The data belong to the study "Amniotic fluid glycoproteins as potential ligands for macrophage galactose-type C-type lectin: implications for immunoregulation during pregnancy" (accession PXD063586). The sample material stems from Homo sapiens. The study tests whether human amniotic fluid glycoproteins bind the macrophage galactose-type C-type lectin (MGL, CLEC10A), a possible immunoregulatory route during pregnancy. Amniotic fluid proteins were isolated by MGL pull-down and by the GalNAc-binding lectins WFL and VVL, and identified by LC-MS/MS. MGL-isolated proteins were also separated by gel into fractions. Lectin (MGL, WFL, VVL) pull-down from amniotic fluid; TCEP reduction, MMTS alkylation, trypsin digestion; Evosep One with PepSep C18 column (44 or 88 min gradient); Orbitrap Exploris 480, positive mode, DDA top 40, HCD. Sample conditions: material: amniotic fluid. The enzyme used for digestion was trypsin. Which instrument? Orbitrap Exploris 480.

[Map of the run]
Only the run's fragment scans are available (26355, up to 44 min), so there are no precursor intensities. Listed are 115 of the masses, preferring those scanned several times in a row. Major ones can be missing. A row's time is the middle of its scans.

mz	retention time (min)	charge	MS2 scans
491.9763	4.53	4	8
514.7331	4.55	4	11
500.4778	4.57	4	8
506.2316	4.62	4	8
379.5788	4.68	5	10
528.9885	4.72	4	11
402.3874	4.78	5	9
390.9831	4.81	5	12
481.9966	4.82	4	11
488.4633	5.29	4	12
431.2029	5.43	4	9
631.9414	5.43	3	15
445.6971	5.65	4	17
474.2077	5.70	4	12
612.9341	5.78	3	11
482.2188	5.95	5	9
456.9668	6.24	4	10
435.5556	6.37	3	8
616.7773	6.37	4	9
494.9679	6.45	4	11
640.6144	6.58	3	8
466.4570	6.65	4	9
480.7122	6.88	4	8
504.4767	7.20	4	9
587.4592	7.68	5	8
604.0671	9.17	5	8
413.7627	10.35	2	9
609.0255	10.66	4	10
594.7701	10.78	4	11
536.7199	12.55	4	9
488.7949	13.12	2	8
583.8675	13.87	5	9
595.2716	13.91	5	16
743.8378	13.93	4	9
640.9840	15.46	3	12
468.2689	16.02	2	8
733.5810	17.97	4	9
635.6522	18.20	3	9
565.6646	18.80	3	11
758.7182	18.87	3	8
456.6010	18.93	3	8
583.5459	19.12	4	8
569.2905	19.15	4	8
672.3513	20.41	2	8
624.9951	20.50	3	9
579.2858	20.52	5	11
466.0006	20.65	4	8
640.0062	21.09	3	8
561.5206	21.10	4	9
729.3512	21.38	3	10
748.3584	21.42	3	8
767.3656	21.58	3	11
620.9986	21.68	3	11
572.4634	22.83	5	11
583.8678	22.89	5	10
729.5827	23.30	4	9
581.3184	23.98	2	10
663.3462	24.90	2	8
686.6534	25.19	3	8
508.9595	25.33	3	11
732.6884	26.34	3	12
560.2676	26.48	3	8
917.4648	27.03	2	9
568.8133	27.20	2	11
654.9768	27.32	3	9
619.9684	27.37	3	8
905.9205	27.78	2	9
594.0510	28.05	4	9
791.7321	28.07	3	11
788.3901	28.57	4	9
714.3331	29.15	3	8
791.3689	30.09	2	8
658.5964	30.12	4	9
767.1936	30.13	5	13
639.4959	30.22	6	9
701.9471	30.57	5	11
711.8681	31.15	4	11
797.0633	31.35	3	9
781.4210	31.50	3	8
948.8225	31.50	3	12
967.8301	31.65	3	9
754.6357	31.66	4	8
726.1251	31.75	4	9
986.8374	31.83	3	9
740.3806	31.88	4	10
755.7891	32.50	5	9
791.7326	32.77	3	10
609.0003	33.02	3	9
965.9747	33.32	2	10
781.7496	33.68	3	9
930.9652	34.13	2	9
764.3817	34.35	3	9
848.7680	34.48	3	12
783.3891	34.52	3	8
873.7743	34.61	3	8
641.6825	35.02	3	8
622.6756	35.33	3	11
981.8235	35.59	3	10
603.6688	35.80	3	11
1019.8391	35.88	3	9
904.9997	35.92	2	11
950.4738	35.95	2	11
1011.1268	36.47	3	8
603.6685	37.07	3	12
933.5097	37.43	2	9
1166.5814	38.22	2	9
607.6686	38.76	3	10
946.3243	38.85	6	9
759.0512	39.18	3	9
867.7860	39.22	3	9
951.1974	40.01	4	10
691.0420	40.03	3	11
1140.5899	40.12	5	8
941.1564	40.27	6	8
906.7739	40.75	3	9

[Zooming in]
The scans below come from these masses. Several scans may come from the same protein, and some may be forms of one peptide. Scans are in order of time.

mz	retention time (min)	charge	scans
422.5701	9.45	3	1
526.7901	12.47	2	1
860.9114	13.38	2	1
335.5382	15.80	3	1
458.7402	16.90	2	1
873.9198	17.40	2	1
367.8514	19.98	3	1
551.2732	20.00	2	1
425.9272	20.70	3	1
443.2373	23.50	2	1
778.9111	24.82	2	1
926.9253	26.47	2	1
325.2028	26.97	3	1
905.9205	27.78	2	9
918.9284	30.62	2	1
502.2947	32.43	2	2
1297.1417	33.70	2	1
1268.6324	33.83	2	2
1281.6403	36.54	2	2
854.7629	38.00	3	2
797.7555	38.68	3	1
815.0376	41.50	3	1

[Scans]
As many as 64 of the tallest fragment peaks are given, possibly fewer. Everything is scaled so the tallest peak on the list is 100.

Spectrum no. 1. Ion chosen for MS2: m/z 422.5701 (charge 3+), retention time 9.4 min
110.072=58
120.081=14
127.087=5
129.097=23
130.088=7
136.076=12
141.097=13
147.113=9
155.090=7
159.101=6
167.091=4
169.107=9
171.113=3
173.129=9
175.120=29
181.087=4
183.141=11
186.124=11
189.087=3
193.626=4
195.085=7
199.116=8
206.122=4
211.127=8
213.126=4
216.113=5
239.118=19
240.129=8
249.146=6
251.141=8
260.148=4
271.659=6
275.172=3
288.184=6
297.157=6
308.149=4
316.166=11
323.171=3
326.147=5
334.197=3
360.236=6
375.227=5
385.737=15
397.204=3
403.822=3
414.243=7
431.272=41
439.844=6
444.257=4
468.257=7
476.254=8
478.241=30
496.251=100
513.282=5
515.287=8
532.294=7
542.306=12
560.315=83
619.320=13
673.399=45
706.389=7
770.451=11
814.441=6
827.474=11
First choice: HTSLGPLEAK[Carbamidomethyl]R - 90%
Labelled peaks: 110.072 is immonium H; 171.113 is int. LG; 175.120 is y1; 189.087 is int. TS; 239.118 is b2; 271.659 is y4-H2O^2; 297.157 is b6^2; 326.147 is b3; 360.236 is y2; 414.243 is y7^2; 431.272 is y3; 468.257 is a5; 478.241 is b5-H2O; 496.251 is b5; 542.306 is y4-H2O; 560.315 is y4; 673.399 is y5; 706.389 is b7; 770.451 is y6; 827.474 is y7

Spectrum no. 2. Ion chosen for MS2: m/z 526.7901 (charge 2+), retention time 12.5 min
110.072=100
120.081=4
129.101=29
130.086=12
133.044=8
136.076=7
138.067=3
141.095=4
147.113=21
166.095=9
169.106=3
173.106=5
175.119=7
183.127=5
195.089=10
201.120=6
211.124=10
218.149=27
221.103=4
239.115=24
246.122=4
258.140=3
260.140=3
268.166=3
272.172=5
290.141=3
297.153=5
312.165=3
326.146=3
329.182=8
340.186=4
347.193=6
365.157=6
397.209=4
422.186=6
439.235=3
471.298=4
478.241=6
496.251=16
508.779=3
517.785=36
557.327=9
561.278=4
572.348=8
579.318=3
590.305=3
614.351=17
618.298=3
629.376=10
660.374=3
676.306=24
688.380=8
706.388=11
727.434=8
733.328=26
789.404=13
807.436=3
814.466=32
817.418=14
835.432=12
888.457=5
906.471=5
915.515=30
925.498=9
Compared with scan 1, the neutral mass is about 213.12 Da lighter. Shared peaks include that scan's b2, b3, b5, b6^2 and b7. Moved by the same mass: that scan's y2 to 147.113 (y1 here), y3 to 218.149 (y2 here), y4 to 347.193 (y3 here), y6 to 557.327 (y5 here), y7 to 614.351 (y6 here).
First choice: HTSLGPLEAK - 99%
Labelled peaks: 110.072 is immonium H; 129.101 is y1-H2O; 130.086 is y1-NH3; 147.113 is y1; 201.120 is y2-NH3; 218.149 is y2; 221.103 is b2-H2O; 239.115 is b2; 268.166 is int. LGP; 297.153 is b6^2; 326.146 is b3; 329.182 is y3-H2O; 340.186 is int. PLE; 347.193 is y3; 397.209 is int. GPLE; 439.235 is b4; 478.241 is b5-H2O; 496.251 is b5; 517.785 is prec-H2O^2; 557.327 is y5; 614.351 is y6; 688.380 is b7-H2O; 706.388 is b7; 727.434 is y7; 807.436 is a8; 814.466 is y8; 817.418 is b8-H2O; 835.432 is b8; 888.457 is b9-H2O; 906.471 is b9; 915.515 is y9

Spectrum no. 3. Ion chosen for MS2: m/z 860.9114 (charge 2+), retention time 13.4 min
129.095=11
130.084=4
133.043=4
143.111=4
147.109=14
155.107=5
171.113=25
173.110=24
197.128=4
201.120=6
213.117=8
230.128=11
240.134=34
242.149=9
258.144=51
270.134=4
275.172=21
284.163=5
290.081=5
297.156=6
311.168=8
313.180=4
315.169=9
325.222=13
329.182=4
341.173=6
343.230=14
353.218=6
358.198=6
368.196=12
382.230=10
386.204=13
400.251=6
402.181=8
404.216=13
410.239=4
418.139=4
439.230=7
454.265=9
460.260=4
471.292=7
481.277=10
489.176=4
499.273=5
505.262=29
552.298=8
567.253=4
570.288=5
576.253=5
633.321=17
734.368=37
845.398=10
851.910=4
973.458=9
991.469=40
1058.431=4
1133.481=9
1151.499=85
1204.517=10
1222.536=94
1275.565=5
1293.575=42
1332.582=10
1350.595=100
First choice: LGSLGAAC[Carbamidomethyl]EQTQTEGAK - 99%
Labelled peaks: 130.084 is y1-NH3; 133.043 is immonium C(cam); 171.113 is b2; 240.134 is b3-H2O; 242.149 is int. LGA; 258.144 is b3; 275.172 is y3; 290.081 is int. C[Carbamidomethyl]E; 315.169 is int. GSLG; 329.182 is int. SLGA; 353.218 is b4-H2O; 386.204 is y4-H2O; 404.216 is y4; 410.239 is b5-H2O; 418.139 is int. C[Carbamidomethyl]EQ; 481.277 is b6-H2O; 489.176 is int. AC[Carbamidomethyl]EQ; 505.262 is y5; 567.253 is y10-H2O^2; 576.253 is y10^2; 633.321 is y6; 734.368 is y7; 845.398 is y8-NH3; 851.910 is prec-H2O^2; 973.458 is y9-H2O; 991.469 is y9; 1133.481 is y10-H2O; 1151.499 is y10; 1204.517 is y11-H2O; 1222.536 is y11; 1275.565 is y12-H2O; 1293.575 is y12; 1332.582 is y13-H2O; 1350.595 is y13

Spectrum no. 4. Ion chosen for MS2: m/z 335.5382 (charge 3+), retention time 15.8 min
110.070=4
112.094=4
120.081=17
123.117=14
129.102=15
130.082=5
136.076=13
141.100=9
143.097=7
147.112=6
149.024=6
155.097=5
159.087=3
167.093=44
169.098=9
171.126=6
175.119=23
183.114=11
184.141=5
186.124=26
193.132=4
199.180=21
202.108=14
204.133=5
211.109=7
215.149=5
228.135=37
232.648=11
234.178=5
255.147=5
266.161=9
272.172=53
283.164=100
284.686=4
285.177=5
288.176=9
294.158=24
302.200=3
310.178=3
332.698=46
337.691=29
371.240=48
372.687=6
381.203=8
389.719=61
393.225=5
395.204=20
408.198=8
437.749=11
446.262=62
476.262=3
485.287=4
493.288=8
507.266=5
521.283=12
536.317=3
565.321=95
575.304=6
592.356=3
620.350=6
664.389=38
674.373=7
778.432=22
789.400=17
First choice: ILNVH[Carbamidomethyl]VPR - 90%
Labelled peaks: 110.070 is immonium H; 175.119 is y1; 186.124 is y3^2; 199.180 is a2; 228.135 is int. LN; 255.147 is y2-NH3; 266.161 is int. VH[Carbamidomethyl]-CO; 272.172 is y2; 283.164 is y4^2; 294.158 is int. VH[Carbamidomethyl]; 332.698 is y5^2; 371.240 is y3; 381.203 is y6-NH3^2; 389.719 is y6^2; 393.225 is int. VH[Carbamidomethyl]V; 408.198 is int. NVH[Carbamidomethyl]; 437.749 is y7-NH3^2; 446.262 is y7^2; 507.266 is int. NVH[Carbamidomethyl]V; 521.283 is int. LNVH[Carbamidomethyl]; 565.321 is y4; 664.389 is y5; 778.432 is y6

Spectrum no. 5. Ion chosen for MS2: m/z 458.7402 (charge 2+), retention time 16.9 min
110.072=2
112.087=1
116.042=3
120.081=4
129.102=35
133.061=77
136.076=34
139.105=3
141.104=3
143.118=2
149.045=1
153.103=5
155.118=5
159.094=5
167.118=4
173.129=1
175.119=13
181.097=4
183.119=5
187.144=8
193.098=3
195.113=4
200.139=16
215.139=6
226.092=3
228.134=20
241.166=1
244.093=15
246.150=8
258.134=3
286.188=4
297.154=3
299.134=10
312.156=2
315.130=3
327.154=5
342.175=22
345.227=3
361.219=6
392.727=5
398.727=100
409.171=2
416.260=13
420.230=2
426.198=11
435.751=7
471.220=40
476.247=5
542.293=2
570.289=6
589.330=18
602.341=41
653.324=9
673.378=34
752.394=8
First choice: [Carbamidomethyl]-VANEVTLN - 60%
Labelled peaks: 129.102 is a1; 133.061 is y1; 200.139 is a2; 228.134 is b2; 315.130 is int. ANE; 342.175 is b3; 471.220 is b4; 542.293 is a5; 570.289 is b5; 653.324 is b6-H2O

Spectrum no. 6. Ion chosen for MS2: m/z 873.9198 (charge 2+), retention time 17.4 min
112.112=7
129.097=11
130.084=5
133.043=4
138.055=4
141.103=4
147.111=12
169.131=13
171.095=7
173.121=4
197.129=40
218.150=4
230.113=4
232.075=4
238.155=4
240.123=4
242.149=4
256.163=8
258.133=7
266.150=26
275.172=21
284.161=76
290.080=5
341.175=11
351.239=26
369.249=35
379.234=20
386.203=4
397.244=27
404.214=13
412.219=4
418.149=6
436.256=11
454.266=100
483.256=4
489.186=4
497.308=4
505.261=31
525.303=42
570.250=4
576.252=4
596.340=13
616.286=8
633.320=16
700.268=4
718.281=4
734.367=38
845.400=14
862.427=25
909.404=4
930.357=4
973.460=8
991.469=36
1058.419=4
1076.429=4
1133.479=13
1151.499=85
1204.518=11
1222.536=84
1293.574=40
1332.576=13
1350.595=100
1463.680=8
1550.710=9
Compared with scan 3, this peptide measures about 26.02 Da heavier. The peaks in common include scan 3's y6, y7, y9, y10, y10^2, y11, y12 and y13. Shifted by that mass: scan 3's b2 to 197.129, b3 to 284.161.
First choice: [Delta:H(2)C(2)]-LGSLGAAC[Carbamidomethyl]EQTQTEGAK - 90%
Labelled peaks: 112.112 is a1; 130.084 is y1-NH3; 133.043 is immonium C(cam); 147.111 is y1; 169.131 is a2; 197.129 is b2; 218.150 is y2; 230.113 is int. QT; 232.075 is int. AC[Carbamidomethyl]; 242.149 is int. LGA; 256.163 is a3; 266.150 is b3-H2O; 275.172 is y3; 284.161 is b3; 290.080 is int. C[Carbamidomethyl]E; 369.249 is a4; 379.234 is b4-H2O; 386.203 is y4-H2O; 397.244 is b4; 404.214 is y4; 436.256 is b5-H2O; 454.266 is b5; 497.308 is a6; 505.261 is y5; 525.303 is b6; 576.252 is y10^2; 596.340 is b7; 633.320 is y6; 734.367 is y7; 845.400 is y8-NH3; 862.427 is y8; 973.460 is y9-H2O; 991.469 is y9; 1133.479 is y10-H2O; 1151.499 is y10; 1204.518 is y11-H2O; 1222.536 is y11; 1293.574 is y12; 1332.576 is y13-H2O; 1350.595 is y13; 1463.680 is y14; 1550.710 is y15

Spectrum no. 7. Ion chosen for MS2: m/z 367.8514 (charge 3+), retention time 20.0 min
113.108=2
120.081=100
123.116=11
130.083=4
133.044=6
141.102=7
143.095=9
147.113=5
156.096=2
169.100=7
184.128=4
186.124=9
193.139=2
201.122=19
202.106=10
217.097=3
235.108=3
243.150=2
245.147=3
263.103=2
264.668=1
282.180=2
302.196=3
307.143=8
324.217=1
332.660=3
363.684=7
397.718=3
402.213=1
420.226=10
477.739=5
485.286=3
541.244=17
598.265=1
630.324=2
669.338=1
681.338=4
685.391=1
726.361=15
First choice: FDIK[Carbamidomethyl]SFC[Carbamidomethyl]K - 75%
Labelled peaks: 120.081 is immonium F; 133.044 is immonium C(cam); 147.113 is y1; 235.108 is a2; 263.103 is b2; 307.143 is y2; 363.684 is y5^2; 420.226 is y6^2; 477.739 is y7^2; 541.244 is y4; 630.324 is b5-H2O; 726.361 is y5

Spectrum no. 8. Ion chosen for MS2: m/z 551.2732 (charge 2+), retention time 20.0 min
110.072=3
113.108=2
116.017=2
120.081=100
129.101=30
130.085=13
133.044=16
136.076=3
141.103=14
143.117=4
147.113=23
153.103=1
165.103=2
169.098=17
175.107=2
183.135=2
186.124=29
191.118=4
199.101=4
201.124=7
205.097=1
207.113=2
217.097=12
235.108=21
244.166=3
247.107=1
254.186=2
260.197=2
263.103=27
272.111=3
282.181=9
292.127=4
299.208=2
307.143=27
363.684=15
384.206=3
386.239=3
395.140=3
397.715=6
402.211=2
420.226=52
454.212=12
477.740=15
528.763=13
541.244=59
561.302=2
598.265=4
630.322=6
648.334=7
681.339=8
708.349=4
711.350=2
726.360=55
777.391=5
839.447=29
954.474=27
First choice: FDIK[Carbamidomethyl]SFC[Carbamidomethyl]K - 90%
Labelled peaks: 120.081 is immonium F; 129.101 is y1-H2O; 130.085 is y1-NH3; 133.044 is immonium C(cam); 147.113 is y1; 235.108 is a2; 263.103 is b2; 299.208 is int. IK[Carbamidomethyl]; 307.143 is y2; 363.684 is y5^2; 386.239 is int. IK[Carbamidomethyl]S; 395.140 is int. SFC[Carbamidomethyl]; 420.226 is y6^2; 454.212 is y3; 477.740 is y7^2; 541.244 is y4; 561.302 is b4; 630.322 is b5-H2O; 648.334 is b5; 708.349 is y5-H2O; 726.360 is y5; 777.391 is b6-H2O; 839.447 is y6; 954.474 is y7

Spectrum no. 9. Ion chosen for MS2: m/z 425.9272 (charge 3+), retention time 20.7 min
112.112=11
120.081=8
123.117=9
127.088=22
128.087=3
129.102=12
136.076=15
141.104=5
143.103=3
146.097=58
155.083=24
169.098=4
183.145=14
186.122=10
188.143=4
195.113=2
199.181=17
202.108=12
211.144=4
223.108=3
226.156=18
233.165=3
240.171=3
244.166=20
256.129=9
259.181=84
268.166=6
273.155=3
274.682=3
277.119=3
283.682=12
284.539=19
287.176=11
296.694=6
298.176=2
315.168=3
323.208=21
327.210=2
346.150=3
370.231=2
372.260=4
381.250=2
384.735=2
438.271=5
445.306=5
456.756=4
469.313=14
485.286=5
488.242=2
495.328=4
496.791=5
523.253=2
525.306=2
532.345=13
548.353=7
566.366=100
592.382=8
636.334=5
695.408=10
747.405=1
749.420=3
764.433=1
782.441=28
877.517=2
First choice: ILGPLSYSK[Carbamidomethyl]IK - 35%
Labelled peaks: 129.102 is y1-H2O; 136.076 is immonium Y; 199.181 is a2; 381.250 is b4; 496.791 is y8^2; 525.306 is y9^2; 532.345 is y4; 695.408 is y5; 764.433 is y6-H2O; 782.441 is y6; 877.517 is y7-H2O

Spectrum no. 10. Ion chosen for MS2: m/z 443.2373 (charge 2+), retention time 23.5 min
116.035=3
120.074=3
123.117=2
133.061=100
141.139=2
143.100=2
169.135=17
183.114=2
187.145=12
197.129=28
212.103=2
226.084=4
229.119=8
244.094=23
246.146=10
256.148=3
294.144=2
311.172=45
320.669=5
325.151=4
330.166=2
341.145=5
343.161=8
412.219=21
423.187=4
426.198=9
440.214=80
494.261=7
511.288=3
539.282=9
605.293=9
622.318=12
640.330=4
First choice: [Delta:H(2)C(2)]-VANEVTLN - 85%
Labelled peaks: 116.035 is y1-NH3; 133.061 is y1; 169.135 is a2; 197.129 is b2; 226.084 is int. NE-H2O; 229.119 is y2-NH3; 244.094 is int. NE; 246.146 is y2; 294.144 is b3-NH3; 311.172 is b3; 325.151 is int. NEV-H2O; 330.166 is y3-NH3; 343.161 is int. NEV; 412.219 is a4; 423.187 is b4-NH3; 440.214 is b4; 511.288 is a5; 539.282 is b5; 622.318 is b6-H2O; 640.330 is b6

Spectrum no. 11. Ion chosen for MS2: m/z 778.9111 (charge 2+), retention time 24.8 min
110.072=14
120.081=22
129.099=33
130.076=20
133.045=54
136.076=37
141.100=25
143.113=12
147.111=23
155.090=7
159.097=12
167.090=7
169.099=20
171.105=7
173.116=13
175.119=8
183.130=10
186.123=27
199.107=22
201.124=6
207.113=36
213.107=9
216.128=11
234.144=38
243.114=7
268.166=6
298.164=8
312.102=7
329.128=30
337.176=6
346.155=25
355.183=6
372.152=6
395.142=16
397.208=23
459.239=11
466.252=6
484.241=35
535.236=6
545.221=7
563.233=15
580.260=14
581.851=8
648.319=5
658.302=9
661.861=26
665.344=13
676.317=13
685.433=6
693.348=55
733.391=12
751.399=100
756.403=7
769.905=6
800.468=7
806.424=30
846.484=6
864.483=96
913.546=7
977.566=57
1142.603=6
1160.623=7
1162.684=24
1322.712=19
First choice: SFC[Carbamidomethyl]K[Carbamidomethyl]ILGPLSYSK - 90%
Labelled peaks: 120.081 is immonium F; 133.045 is immonium C(cam); 136.076 is immonium Y; 147.111 is y1; 201.124 is int. LS; 207.113 is a2; 234.144 is y2; 268.166 is int. LGP; 346.155 is int. C[Carbamidomethyl]K[Carbamidomethyl]; 395.142 is b3; 397.208 is y3; 459.239 is int. C[Carbamidomethyl]K[Carbamidomethyl]I; 484.241 is y4; 563.233 is b4-NH3; 580.260 is b4; 581.851 is y10^2; 661.861 is y11^2; 665.344 is a5; 676.317 is b5-NH3; 693.348 is b5; 733.391 is y7-H2O; 751.399 is y7; 769.905 is prec-H2O^2; 806.424 is b6; 846.484 is y8-H2O; 864.483 is y8; 977.566 is y9; 1142.603 is b10-H2O; 1160.623 is b10; 1162.684 is y10; 1322.712 is y11

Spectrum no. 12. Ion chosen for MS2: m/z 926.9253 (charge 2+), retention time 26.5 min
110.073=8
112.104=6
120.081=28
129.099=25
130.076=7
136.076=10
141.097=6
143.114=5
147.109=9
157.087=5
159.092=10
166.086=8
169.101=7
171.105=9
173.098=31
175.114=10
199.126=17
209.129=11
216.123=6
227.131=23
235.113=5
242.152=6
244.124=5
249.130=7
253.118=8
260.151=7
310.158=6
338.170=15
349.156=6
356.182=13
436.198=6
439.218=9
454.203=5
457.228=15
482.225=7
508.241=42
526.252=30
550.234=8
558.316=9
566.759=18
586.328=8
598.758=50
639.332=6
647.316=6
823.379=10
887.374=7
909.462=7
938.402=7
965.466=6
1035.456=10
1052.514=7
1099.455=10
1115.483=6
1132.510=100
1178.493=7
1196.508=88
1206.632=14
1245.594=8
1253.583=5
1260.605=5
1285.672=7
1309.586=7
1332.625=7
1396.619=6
First choice: [Delta:H(2)C(2)]-ISETSLPPDM[Oxidation]YEC[Carbamidomethyl]LR - 40%
Labelled peaks: 136.076 is immonium Y; 209.129 is b2-H2O; 338.170 is b3-H2O; 356.182 is b3; 439.218 is b4-H2O; 457.228 is b4; 526.252 is b5-H2O; 550.234 is y8^2; 566.759 is y9-CH4SO^2; 598.758 is y9^2; 639.332 is b6-H2O; 823.379 is y6-CH4SO; 887.374 is y6; 938.402 is y7-CH4SO; 1035.456 is y8-CH4SO; 1099.455 is y8; 1132.510 is y9-CH4SO; 1178.493 is y9-H2O; 1196.508 is y9; 1245.594 is y10-CH4SO; 1309.586 is y10; 1332.625 is y11-CH4SO; 1396.619 is y11

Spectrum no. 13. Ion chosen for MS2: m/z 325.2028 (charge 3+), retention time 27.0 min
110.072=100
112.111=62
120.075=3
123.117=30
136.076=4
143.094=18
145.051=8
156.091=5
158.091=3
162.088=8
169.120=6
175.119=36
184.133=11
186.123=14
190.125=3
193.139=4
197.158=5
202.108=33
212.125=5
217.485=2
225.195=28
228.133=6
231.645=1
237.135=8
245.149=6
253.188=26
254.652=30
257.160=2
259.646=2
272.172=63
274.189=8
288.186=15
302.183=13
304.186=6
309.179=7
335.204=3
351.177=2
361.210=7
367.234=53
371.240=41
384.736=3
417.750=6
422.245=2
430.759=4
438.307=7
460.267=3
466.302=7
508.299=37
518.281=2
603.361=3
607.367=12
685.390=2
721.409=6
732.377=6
Relative to scan 4, the neutral mass is about 31.01 Da lighter. Shared peaks include that scan's y1, y2, y3 and y3^2.
First choice: [Delta:H(2)C(2)]-ILNVHVPR - 90%
Labelled peaks: 110.072 is immonium H; 112.111 is a1; 158.091 is y1-NH3; 175.119 is y1; 186.123 is y3^2; 225.195 is a2; 228.133 is int. LN; 237.135 is int. VH; 253.188 is b2; 254.652 is y4^2; 272.172 is y2; 302.183 is b5^2; 304.186 is y5^2; 351.177 is int. NVH; 361.210 is y6^2; 367.234 is b3; 371.240 is y3; 417.750 is y7^2; 438.307 is a4; 466.302 is b4; 508.299 is y4; 603.361 is b5; 607.367 is y5; 721.409 is y6

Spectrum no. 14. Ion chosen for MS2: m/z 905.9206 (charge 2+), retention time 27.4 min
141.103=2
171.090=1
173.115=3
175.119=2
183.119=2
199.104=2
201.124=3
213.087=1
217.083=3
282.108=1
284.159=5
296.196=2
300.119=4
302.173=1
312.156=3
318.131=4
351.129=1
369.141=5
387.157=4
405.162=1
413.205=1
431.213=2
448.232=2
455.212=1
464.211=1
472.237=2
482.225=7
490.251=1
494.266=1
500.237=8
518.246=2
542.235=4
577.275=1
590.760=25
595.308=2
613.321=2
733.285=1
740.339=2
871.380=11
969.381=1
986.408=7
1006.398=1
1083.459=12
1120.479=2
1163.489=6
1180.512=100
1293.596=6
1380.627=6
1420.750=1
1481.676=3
First choice: ISETSLPPDMYEC[Carbamidomethyl]LR - 99%
Labelled peaks: 175.119 is y1; 201.124 is b2; 213.087 is int. PD; 217.083 is int. SE; 300.119 is int. SET-H2O; 302.173 is a3; 312.156 is b3-H2O; 318.131 is int. SET; 405.162 is int. SETS; 413.205 is b4-H2O; 431.213 is b4; 448.232 is y3; 490.251 is a5; 500.237 is b5-H2O; 518.246 is b5; 542.235 is y8^2; 577.275 is y4; 590.760 is y9^2; 613.321 is b6-H2O; 733.285 is int. PPDMYE; 740.339 is y5; 871.380 is y6; 969.381 is y7-NH3; 986.408 is y7; 1083.459 is y8; 1163.489 is y9-NH3; 1180.512 is y9; 1293.596 is y10; 1380.627 is y11; 1481.676 is y12

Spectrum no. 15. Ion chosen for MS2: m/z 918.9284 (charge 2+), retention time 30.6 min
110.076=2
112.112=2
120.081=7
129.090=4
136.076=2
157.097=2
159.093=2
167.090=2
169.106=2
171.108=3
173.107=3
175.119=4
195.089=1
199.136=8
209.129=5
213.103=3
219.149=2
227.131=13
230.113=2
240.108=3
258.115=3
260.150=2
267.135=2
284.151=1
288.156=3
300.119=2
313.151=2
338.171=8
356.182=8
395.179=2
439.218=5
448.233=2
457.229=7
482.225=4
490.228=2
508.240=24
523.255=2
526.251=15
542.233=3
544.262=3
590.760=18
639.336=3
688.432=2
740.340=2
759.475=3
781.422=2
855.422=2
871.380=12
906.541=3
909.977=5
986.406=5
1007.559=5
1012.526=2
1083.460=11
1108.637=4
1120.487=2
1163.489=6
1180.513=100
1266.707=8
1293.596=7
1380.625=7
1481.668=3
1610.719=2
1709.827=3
Relative to scan 14, this peptide measures about 26.02 Da heavier. Shared peaks include that scan's y7, y8, y8^2, y9, y9^2, y10, y11 and y12. Shifted by that mass: scan 14's b4 to 457.229, b5 to 544.262.
First choice: [Delta:H(2)C(2)]-ISETSLPPDMYEC[Carbamidomethyl]LR - 85%
Labelled peaks: 112.112 is a1; 136.076 is immonium Y; 175.119 is y1; 209.129 is b2-H2O; 338.171 is b3-H2O; 356.182 is b3; 439.218 is b4-H2O; 448.233 is y3; 457.229 is b4; 526.251 is b5-H2O; 542.233 is y8^2; 544.262 is b5; 590.760 is y9^2; 639.336 is b6-H2O; 740.340 is y5; 871.380 is y6; 986.406 is y7; 1083.460 is y8; 1163.489 is y9-NH3; 1180.513 is y9; 1293.596 is y10; 1380.625 is y11; 1481.668 is y12; 1610.719 is y13

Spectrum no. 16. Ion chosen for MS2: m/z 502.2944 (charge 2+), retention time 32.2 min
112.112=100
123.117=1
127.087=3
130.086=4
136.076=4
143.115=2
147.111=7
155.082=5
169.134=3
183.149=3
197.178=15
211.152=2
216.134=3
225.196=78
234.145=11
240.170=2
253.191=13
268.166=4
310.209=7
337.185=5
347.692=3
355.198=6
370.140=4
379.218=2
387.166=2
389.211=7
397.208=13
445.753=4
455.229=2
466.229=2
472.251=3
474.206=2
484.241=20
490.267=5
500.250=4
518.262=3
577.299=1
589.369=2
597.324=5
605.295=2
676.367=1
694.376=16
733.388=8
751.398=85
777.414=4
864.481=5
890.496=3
First choice: LLTVPFE[Carbamidomethyl]K - 40%
Labelled peaks: 130.086 is y1-NH3; 147.111 is y1; 389.211 is y6^2; 445.753 is y7^2; 577.299 is y4; 676.367 is y5; 777.414 is y6; 890.496 is y7

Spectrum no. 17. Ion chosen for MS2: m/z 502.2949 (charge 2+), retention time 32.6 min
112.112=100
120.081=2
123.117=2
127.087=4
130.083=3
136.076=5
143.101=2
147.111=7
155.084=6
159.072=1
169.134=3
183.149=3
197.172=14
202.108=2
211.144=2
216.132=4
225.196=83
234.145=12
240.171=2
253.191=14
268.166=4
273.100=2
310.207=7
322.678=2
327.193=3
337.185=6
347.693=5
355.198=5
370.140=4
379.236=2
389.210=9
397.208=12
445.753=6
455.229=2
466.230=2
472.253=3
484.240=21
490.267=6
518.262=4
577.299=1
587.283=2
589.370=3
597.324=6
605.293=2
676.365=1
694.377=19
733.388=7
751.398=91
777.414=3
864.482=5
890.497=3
First choice: LLTVPFE[Carbamidomethyl]K - 40%
Labelled peaks: 120.081 is immonium F; 147.111 is y1; 389.210 is y6^2; 445.753 is y7^2; 577.299 is y4; 676.365 is y5; 777.414 is y6; 890.497 is y7

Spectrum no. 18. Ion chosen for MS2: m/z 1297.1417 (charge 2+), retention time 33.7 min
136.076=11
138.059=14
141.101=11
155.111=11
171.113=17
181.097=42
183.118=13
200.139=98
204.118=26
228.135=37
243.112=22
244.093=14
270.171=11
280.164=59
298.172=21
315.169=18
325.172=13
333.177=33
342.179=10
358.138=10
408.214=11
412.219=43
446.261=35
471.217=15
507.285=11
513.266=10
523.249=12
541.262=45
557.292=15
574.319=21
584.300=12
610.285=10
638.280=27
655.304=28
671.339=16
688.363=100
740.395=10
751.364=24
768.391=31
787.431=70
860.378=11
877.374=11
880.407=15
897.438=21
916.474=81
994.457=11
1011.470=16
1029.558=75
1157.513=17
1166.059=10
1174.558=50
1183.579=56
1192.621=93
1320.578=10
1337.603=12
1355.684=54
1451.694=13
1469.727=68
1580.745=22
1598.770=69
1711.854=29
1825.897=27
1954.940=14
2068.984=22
First choice: NIPTVNENLENYYLEVNQLE[Carbamidomethyl]K - 70%; or NIPTVNENLENYYLEVNQLEK[Carbamidomethyl] - 5%
These differ only in where the modification sits.
Labelled peaks for the first candidate: 136.076 is immonium Y; 200.139 is a2; 228.135 is b2; 244.093 is int. NE; 315.169 is y2-H2O; 333.177 is y2; 342.179 is int. VNQ; 358.138 is int. NEN; 412.219 is int. PTVN; 446.261 is y3; 471.217 is int. NENL; 541.262 is int. PTVNE; 557.292 is y4-NH3; 574.319 is y4; 655.304 is int. PTVNEN; 671.339 is y5-NH3; 688.363 is y5; 740.395 is a7; 751.364 is b7-NH3; 768.391 is b7; 787.431 is y6; 916.474 is y7; 1029.558 is y8; 1183.579 is y19^2; 1192.621 is y9; 1355.684 is y10; 1469.727 is y11; 1598.770 is y12; 1711.854 is y13; 1825.897 is y14; 1954.940 is y15; 2068.984 is y16

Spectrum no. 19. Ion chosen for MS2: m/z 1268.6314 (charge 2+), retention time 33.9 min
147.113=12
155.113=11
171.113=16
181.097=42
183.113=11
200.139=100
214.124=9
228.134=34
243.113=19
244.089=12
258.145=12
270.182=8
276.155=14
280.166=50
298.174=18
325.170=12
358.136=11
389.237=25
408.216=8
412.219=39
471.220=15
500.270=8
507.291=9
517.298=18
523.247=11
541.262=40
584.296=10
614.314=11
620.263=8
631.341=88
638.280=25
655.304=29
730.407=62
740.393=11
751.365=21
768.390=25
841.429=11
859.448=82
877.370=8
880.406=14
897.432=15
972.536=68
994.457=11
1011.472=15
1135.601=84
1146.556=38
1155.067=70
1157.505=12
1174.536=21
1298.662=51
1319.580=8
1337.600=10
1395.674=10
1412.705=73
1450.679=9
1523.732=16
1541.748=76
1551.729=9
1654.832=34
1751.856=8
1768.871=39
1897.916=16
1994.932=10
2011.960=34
First choice: NIPTVNENLENYYLEVNQLEK - 99%
Labelled peaks: 147.113 is y1; 200.139 is a2; 228.134 is b2; 258.145 is y2-H2O; 276.155 is y2; 280.166 is int. PTV-H2O; 298.174 is int. PTV; 358.136 is int. NEN; 389.237 is y3; 412.219 is int. PTVN; 471.220 is int. NENL; 500.270 is y4-NH3; 507.291 is b5-H2O; 517.298 is y4; 541.262 is int. PTVNE; 614.314 is y5-NH3; 631.341 is y5; 655.304 is int. PTVNEN; 730.407 is y6; 740.393 is a7; 751.365 is b7-NH3; 768.390 is b7; 859.448 is y7; 972.536 is y8; 1135.601 is y9; 1146.556 is y19-NH3^2; 1155.067 is y19^2; 1298.662 is y10; 1395.674 is y11-NH3; 1412.705 is y11; 1523.732 is y12-H2O; 1541.748 is y12; 1654.832 is y13; 1751.856 is y14-NH3; 1768.871 is y14; 1897.916 is y15; 1994.932 is y16-NH3; 2011.960 is y16

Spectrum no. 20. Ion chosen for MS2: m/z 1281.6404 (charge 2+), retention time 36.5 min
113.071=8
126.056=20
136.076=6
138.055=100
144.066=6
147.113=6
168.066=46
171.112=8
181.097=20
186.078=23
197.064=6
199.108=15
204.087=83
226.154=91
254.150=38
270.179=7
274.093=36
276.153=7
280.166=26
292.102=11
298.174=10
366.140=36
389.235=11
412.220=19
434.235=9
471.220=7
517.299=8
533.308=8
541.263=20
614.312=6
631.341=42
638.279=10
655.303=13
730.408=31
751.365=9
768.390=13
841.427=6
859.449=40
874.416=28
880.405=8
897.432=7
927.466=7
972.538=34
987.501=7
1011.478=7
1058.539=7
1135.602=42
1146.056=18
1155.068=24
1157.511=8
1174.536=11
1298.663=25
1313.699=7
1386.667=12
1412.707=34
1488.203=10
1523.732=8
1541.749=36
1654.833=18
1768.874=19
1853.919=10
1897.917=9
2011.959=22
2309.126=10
Against scan 19, this peptide measures about 26.02 Da heavier. Recurring here: that scan's y10, y11, y12, y13, y14, y15, y16 and y19^2. Moved by the same mass: that scan's b2 to 254.150.
First choice: [Delta:H(2)C(2)]-NIPTVNENLENYYLEVNQLEK - 85%
Labelled peaks: 113.071 is a1; 136.076 is immonium Y; 147.113 is y1; 171.112 is int. PT-CO; 181.097 is int. PT-H2O; 199.108 is int. PT; 226.154 is a2; 254.150 is b2; 276.153 is y2; 280.166 is int. PTV-H2O; 298.174 is int. PTV; 412.220 is int. PTVN; 434.235 is b4-H2O; 471.220 is int. NENL; 517.299 is y4; 533.308 is b5-H2O; 541.263 is int. PTVNE; 614.312 is y5-NH3; 631.341 is y5; 655.303 is int. PTVNEN; 730.408 is y6; 859.449 is y7; 972.538 is y8; 1135.602 is y9; 1146.056 is y19-H2O^2; 1155.068 is y19^2; 1298.663 is y10; 1412.707 is y11; 1523.732 is y12-H2O; 1541.749 is y12; 1654.833 is y13; 1768.874 is y14; 1897.917 is y15; 2011.959 is y16; 2309.126 is y19

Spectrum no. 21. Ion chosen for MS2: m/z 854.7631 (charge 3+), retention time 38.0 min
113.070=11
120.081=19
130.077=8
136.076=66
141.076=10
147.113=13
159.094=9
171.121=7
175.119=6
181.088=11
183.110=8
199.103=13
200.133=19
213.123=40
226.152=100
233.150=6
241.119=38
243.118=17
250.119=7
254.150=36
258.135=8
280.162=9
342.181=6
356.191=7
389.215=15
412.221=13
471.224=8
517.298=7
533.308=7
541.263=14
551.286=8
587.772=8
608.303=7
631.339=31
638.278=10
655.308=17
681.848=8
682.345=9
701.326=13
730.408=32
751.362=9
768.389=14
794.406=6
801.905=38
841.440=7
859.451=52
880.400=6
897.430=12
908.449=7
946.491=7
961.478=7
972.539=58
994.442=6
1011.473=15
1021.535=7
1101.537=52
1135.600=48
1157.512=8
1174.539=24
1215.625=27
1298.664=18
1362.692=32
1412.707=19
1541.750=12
Same neutral mass as scan 20, at another charge. The peaks in common include scan 20's y5, y6, y7, y8, y9, y10, y11 and y12.
First choice: [Delta:H(2)C(2)]-NIPTVNENLENYYLEVNQLEK - 85%
Labelled peaks: 113.070 is a1; 136.076 is immonium Y; 147.113 is y1; 254.150 is b2; 356.191 is int. NQL; 412.221 is int. PTVN; 517.298 is y4; 533.308 is b5-H2O; 541.263 is int. PTVNE; 631.339 is y5; 655.308 is int. PTVNEN; 730.408 is y6; 794.406 is b7; 841.440 is y7-H2O; 859.451 is y7; 908.449 is b8; 972.539 is y8; 1021.535 is b9; 1135.600 is y9; 1298.664 is y10; 1412.707 is y11; 1541.750 is y12

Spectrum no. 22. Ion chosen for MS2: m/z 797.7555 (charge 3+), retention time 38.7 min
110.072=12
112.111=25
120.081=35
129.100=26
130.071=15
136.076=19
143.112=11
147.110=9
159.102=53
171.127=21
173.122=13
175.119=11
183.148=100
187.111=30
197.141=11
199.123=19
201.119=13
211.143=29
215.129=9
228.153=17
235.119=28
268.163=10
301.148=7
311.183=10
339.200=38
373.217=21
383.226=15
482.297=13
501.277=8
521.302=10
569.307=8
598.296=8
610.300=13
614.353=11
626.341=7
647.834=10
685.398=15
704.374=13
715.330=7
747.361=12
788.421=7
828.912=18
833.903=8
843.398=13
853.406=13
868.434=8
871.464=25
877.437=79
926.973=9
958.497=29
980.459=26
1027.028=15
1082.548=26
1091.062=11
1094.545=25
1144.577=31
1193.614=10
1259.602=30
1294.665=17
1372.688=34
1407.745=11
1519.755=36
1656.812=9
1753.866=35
First choice: [Delta:H(2)C(2)]-ALQVTVPHFLDWSGEALQPTR - 85%
Labelled peaks: 110.072 is immonium H; 120.081 is immonium F; 175.119 is y1; 183.148 is a2; 187.111 is y3^2; 211.143 is b2; 235.119 is int. PH; 339.200 is b3; 373.217 is y3; 501.277 is y4; 610.300 is int. PHFLD; 685.398 is y6; 828.912 is y14^2; 868.434 is y15-H2O^2; 871.464 is y8; 877.437 is y15^2; 926.973 is y16^2; 958.497 is y9; 1027.028 is y18^2; 1082.548 is y19-NH3^2; 1091.062 is y19^2; 1144.577 is y10; 1259.602 is y11; 1372.688 is y12; 1519.755 is y13; 1656.812 is y14; 1753.866 is y15

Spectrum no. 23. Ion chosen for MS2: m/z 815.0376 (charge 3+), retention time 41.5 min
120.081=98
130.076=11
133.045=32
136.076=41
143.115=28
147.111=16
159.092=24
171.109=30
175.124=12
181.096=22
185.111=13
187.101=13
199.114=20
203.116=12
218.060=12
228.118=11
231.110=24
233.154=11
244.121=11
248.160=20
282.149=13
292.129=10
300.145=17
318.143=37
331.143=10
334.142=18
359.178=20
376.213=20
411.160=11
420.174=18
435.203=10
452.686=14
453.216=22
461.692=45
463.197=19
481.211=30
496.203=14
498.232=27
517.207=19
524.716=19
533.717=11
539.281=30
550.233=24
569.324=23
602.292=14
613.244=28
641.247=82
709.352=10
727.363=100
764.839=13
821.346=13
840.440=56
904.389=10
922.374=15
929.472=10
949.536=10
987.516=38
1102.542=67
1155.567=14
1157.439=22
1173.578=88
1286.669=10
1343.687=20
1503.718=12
First choice: [Delta:H(2)C(2)]-FGSYC[Carbamidomethyl]PTTC[Carbamidomethyl]GIADFLSTYQTK - 85%
Labelled peaks: 120.081 is immonium F; 133.045 is immonium C(cam); 136.076 is immonium Y; 147.111 is y1; 203.116 is a2; 218.060 is int. C[Carbamidomethyl]G; 231.110 is b2; 248.160 is y2; 292.129 is int. YQ; 318.143 is b3; 331.143 is int. C[Carbamidomethyl]GI; 334.142 is int. ADF; 376.213 is y3; 453.216 is a4; 463.197 is b4-H2O; 481.211 is b4; 517.207 is int. PTTC[Carbamidomethyl]G; 539.281 is y4; 613.244 is a5; 641.247 is b5; 709.352 is y6-H2O; 727.363 is y6; 840.440 is y7; 922.374 is b8-H2O; 987.516 is y8; 1102.542 is y9; 1155.567 is y10-H2O; 1157.439 is b10; 1173.578 is y10; 1286.669 is y11; 1343.687 is y12; 1503.718 is y13

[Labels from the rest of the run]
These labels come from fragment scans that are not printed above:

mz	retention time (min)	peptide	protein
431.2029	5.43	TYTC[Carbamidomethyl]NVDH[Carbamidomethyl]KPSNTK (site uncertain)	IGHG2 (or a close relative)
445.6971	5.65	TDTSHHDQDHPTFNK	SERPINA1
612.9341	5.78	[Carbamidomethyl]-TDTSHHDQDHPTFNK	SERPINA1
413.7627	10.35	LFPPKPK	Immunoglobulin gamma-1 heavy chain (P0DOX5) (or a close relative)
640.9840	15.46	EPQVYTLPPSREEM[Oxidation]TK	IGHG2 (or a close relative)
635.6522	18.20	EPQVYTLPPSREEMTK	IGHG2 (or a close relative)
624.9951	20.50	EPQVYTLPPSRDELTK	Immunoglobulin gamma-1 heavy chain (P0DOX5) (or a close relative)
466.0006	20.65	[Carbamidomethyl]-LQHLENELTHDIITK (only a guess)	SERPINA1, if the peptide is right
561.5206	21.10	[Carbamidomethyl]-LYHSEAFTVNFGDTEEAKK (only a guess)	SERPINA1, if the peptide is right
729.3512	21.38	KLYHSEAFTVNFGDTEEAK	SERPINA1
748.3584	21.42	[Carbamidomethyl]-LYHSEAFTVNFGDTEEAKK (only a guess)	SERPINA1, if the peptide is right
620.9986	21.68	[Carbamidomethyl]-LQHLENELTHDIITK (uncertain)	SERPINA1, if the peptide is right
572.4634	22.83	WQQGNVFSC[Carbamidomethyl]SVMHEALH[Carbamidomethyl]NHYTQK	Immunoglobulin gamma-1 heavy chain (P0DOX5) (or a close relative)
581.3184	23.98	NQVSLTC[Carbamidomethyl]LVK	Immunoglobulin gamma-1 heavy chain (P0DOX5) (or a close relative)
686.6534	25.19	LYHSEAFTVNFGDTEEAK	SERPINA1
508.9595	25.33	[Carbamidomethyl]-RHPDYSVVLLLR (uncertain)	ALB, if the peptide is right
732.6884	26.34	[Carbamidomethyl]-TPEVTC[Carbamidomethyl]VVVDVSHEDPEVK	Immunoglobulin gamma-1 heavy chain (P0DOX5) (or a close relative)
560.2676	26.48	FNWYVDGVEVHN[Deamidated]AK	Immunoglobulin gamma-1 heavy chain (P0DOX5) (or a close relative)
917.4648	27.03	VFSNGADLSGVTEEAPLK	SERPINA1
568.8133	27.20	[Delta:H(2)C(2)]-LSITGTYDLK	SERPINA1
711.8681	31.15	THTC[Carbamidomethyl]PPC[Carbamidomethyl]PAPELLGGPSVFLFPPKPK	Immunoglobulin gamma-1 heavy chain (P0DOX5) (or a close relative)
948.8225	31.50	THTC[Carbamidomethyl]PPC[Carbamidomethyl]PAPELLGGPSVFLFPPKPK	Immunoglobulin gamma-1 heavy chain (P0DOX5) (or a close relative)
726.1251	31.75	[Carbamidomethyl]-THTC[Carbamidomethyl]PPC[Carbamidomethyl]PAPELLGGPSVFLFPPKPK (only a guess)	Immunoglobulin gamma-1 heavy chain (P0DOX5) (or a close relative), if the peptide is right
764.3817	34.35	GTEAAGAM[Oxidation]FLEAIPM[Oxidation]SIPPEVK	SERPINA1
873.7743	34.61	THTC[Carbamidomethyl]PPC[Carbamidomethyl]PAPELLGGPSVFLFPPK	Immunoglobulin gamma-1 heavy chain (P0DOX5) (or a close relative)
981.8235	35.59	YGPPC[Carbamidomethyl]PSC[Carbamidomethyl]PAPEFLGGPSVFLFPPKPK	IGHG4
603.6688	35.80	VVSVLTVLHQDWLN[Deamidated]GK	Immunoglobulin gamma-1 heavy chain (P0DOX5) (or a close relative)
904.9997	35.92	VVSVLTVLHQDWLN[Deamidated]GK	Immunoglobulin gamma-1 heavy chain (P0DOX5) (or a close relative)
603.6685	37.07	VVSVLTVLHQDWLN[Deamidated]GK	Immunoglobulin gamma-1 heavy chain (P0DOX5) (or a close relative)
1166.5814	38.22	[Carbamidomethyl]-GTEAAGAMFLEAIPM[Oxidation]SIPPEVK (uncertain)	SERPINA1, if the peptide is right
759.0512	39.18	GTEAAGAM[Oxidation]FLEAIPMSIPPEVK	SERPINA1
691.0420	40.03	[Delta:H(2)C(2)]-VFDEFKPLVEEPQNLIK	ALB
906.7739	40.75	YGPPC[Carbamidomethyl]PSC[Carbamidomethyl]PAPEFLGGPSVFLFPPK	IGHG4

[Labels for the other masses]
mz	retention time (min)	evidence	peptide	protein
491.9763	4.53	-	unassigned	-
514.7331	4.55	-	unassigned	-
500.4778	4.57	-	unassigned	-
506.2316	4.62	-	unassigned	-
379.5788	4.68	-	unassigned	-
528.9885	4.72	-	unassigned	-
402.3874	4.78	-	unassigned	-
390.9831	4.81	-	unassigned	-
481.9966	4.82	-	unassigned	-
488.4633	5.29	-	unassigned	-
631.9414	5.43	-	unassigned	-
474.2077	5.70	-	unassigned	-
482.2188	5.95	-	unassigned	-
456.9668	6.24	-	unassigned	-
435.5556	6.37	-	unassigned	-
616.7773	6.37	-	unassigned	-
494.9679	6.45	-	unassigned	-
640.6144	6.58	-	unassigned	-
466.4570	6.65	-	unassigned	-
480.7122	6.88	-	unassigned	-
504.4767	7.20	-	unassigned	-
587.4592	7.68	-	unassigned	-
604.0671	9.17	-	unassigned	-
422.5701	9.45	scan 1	HTSLGPLEAK[Carbamidomethyl]R	C8A
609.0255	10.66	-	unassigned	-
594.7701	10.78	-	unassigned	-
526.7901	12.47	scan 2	HTSLGPLEAK	C8A
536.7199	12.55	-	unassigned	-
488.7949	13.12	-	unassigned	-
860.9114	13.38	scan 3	LGSLGAAC[Carbamidomethyl]EQTQTEGAK	C8A
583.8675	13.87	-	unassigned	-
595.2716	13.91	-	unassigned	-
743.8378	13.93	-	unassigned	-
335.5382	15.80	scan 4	ILNVH[Carbamidomethyl]VPR	BPIFB2
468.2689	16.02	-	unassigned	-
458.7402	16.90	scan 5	[Carbamidomethyl]-VANEVTLN (uncertain)	LUM, if the peptide is right
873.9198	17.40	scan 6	[Delta:H(2)C(2)]-LGSLGAAC[Carbamidomethyl]EQTQTEGAK	C8A
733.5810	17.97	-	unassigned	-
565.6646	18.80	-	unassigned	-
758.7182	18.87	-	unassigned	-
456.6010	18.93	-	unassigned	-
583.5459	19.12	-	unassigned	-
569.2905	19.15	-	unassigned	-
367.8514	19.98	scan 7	FDIK[Carbamidomethyl]SFC[Carbamidomethyl]K (uncertain)	LUM, if the peptide is right
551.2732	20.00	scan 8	FDIK[Carbamidomethyl]SFC[Carbamidomethyl]K	LUM
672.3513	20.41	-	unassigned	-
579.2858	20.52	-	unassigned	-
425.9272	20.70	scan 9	ILGPLSYSK[Carbamidomethyl]IK (only a guess)	LUM, if the peptide is right
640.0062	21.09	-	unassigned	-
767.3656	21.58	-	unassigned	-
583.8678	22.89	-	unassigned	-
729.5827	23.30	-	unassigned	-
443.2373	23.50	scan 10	[Delta:H(2)C(2)]-VANEVTLN	LUM
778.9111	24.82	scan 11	SFC[Carbamidomethyl]K[Carbamidomethyl]ILGPLSYSK	LUM
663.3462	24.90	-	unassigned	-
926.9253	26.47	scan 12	[Delta:H(2)C(2)]-ISETSLPPDM[Oxidation]YEC[Carbamidomethyl]LR (only a guess)	LUM, if the peptide is right
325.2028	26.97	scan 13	[Delta:H(2)C(2)]-ILNVHVPR	BPIFB2
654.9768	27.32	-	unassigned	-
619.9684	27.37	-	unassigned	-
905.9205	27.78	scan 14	ISETSLPPDMYEC[Carbamidomethyl]LR	LUM
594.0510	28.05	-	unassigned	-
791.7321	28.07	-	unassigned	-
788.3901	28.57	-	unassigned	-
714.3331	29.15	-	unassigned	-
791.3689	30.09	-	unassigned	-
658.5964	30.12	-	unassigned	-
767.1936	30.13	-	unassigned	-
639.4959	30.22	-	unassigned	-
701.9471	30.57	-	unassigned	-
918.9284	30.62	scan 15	[Delta:H(2)C(2)]-ISETSLPPDMYEC[Carbamidomethyl]LR	LUM
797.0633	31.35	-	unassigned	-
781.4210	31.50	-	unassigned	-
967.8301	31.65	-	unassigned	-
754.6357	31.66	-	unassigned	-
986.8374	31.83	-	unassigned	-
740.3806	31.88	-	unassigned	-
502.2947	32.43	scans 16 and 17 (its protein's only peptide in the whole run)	LLTVPFE[Carbamidomethyl]K (only a guess)	PGLS, if the peptide is right (rests on one peptide)
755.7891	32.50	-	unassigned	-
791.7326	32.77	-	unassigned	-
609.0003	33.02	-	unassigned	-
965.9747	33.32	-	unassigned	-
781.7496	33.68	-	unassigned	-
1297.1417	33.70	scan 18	NIPTVNENLENYYLEVNQLE[Carbamidomethyl]K (uncertain)	LUM, if the peptide is right
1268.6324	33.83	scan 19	NIPTVNENLENYYLEVNQLEK	LUM
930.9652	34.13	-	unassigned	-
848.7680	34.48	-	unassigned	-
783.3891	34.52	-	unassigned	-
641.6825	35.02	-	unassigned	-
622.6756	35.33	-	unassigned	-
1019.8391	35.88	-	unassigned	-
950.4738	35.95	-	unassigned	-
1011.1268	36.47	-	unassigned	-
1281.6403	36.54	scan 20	[Delta:H(2)C(2)]-NIPTVNENLENYYLEVNQLEK	LUM
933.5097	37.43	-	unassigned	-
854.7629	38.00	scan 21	[Delta:H(2)C(2)]-NIPTVNENLENYYLEVNQLEK	LUM
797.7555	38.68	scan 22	[Delta:H(2)C(2)]-ALQVTVPHFLDWSGEALQPTR	BPIFB2
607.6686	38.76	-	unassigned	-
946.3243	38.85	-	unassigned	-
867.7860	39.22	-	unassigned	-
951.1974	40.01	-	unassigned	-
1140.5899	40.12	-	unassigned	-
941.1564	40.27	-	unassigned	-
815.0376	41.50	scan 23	[Delta:H(2)C(2)]-FGSYC[Carbamidomethyl]PTTC[Carbamidomethyl]GIADFLSTYQTK	FGG

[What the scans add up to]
- Scans 1, 2, 3 and 6: 3 peptides of Complement component C8 alpha chain (C8A, P07357). These scans cover residues 470-480 and 521-537 of its 584 residues.
- Scans 4, 13 and 22: 2 peptides of BPI fold-containing family B member 2 (BPIFB2, Q8N4F0). These scans cover residues 48-68 and 71-78 of its 458 residues.
- Scans 8, 10, 11, 14, 15, 19, 20 and 21: 5 peptides of Lumican (LUM, P51884). These scans cover residues 268-305 and 316-338 of its 338 residues. Scans 5, 7, 9, 12 and 18 may belong here too.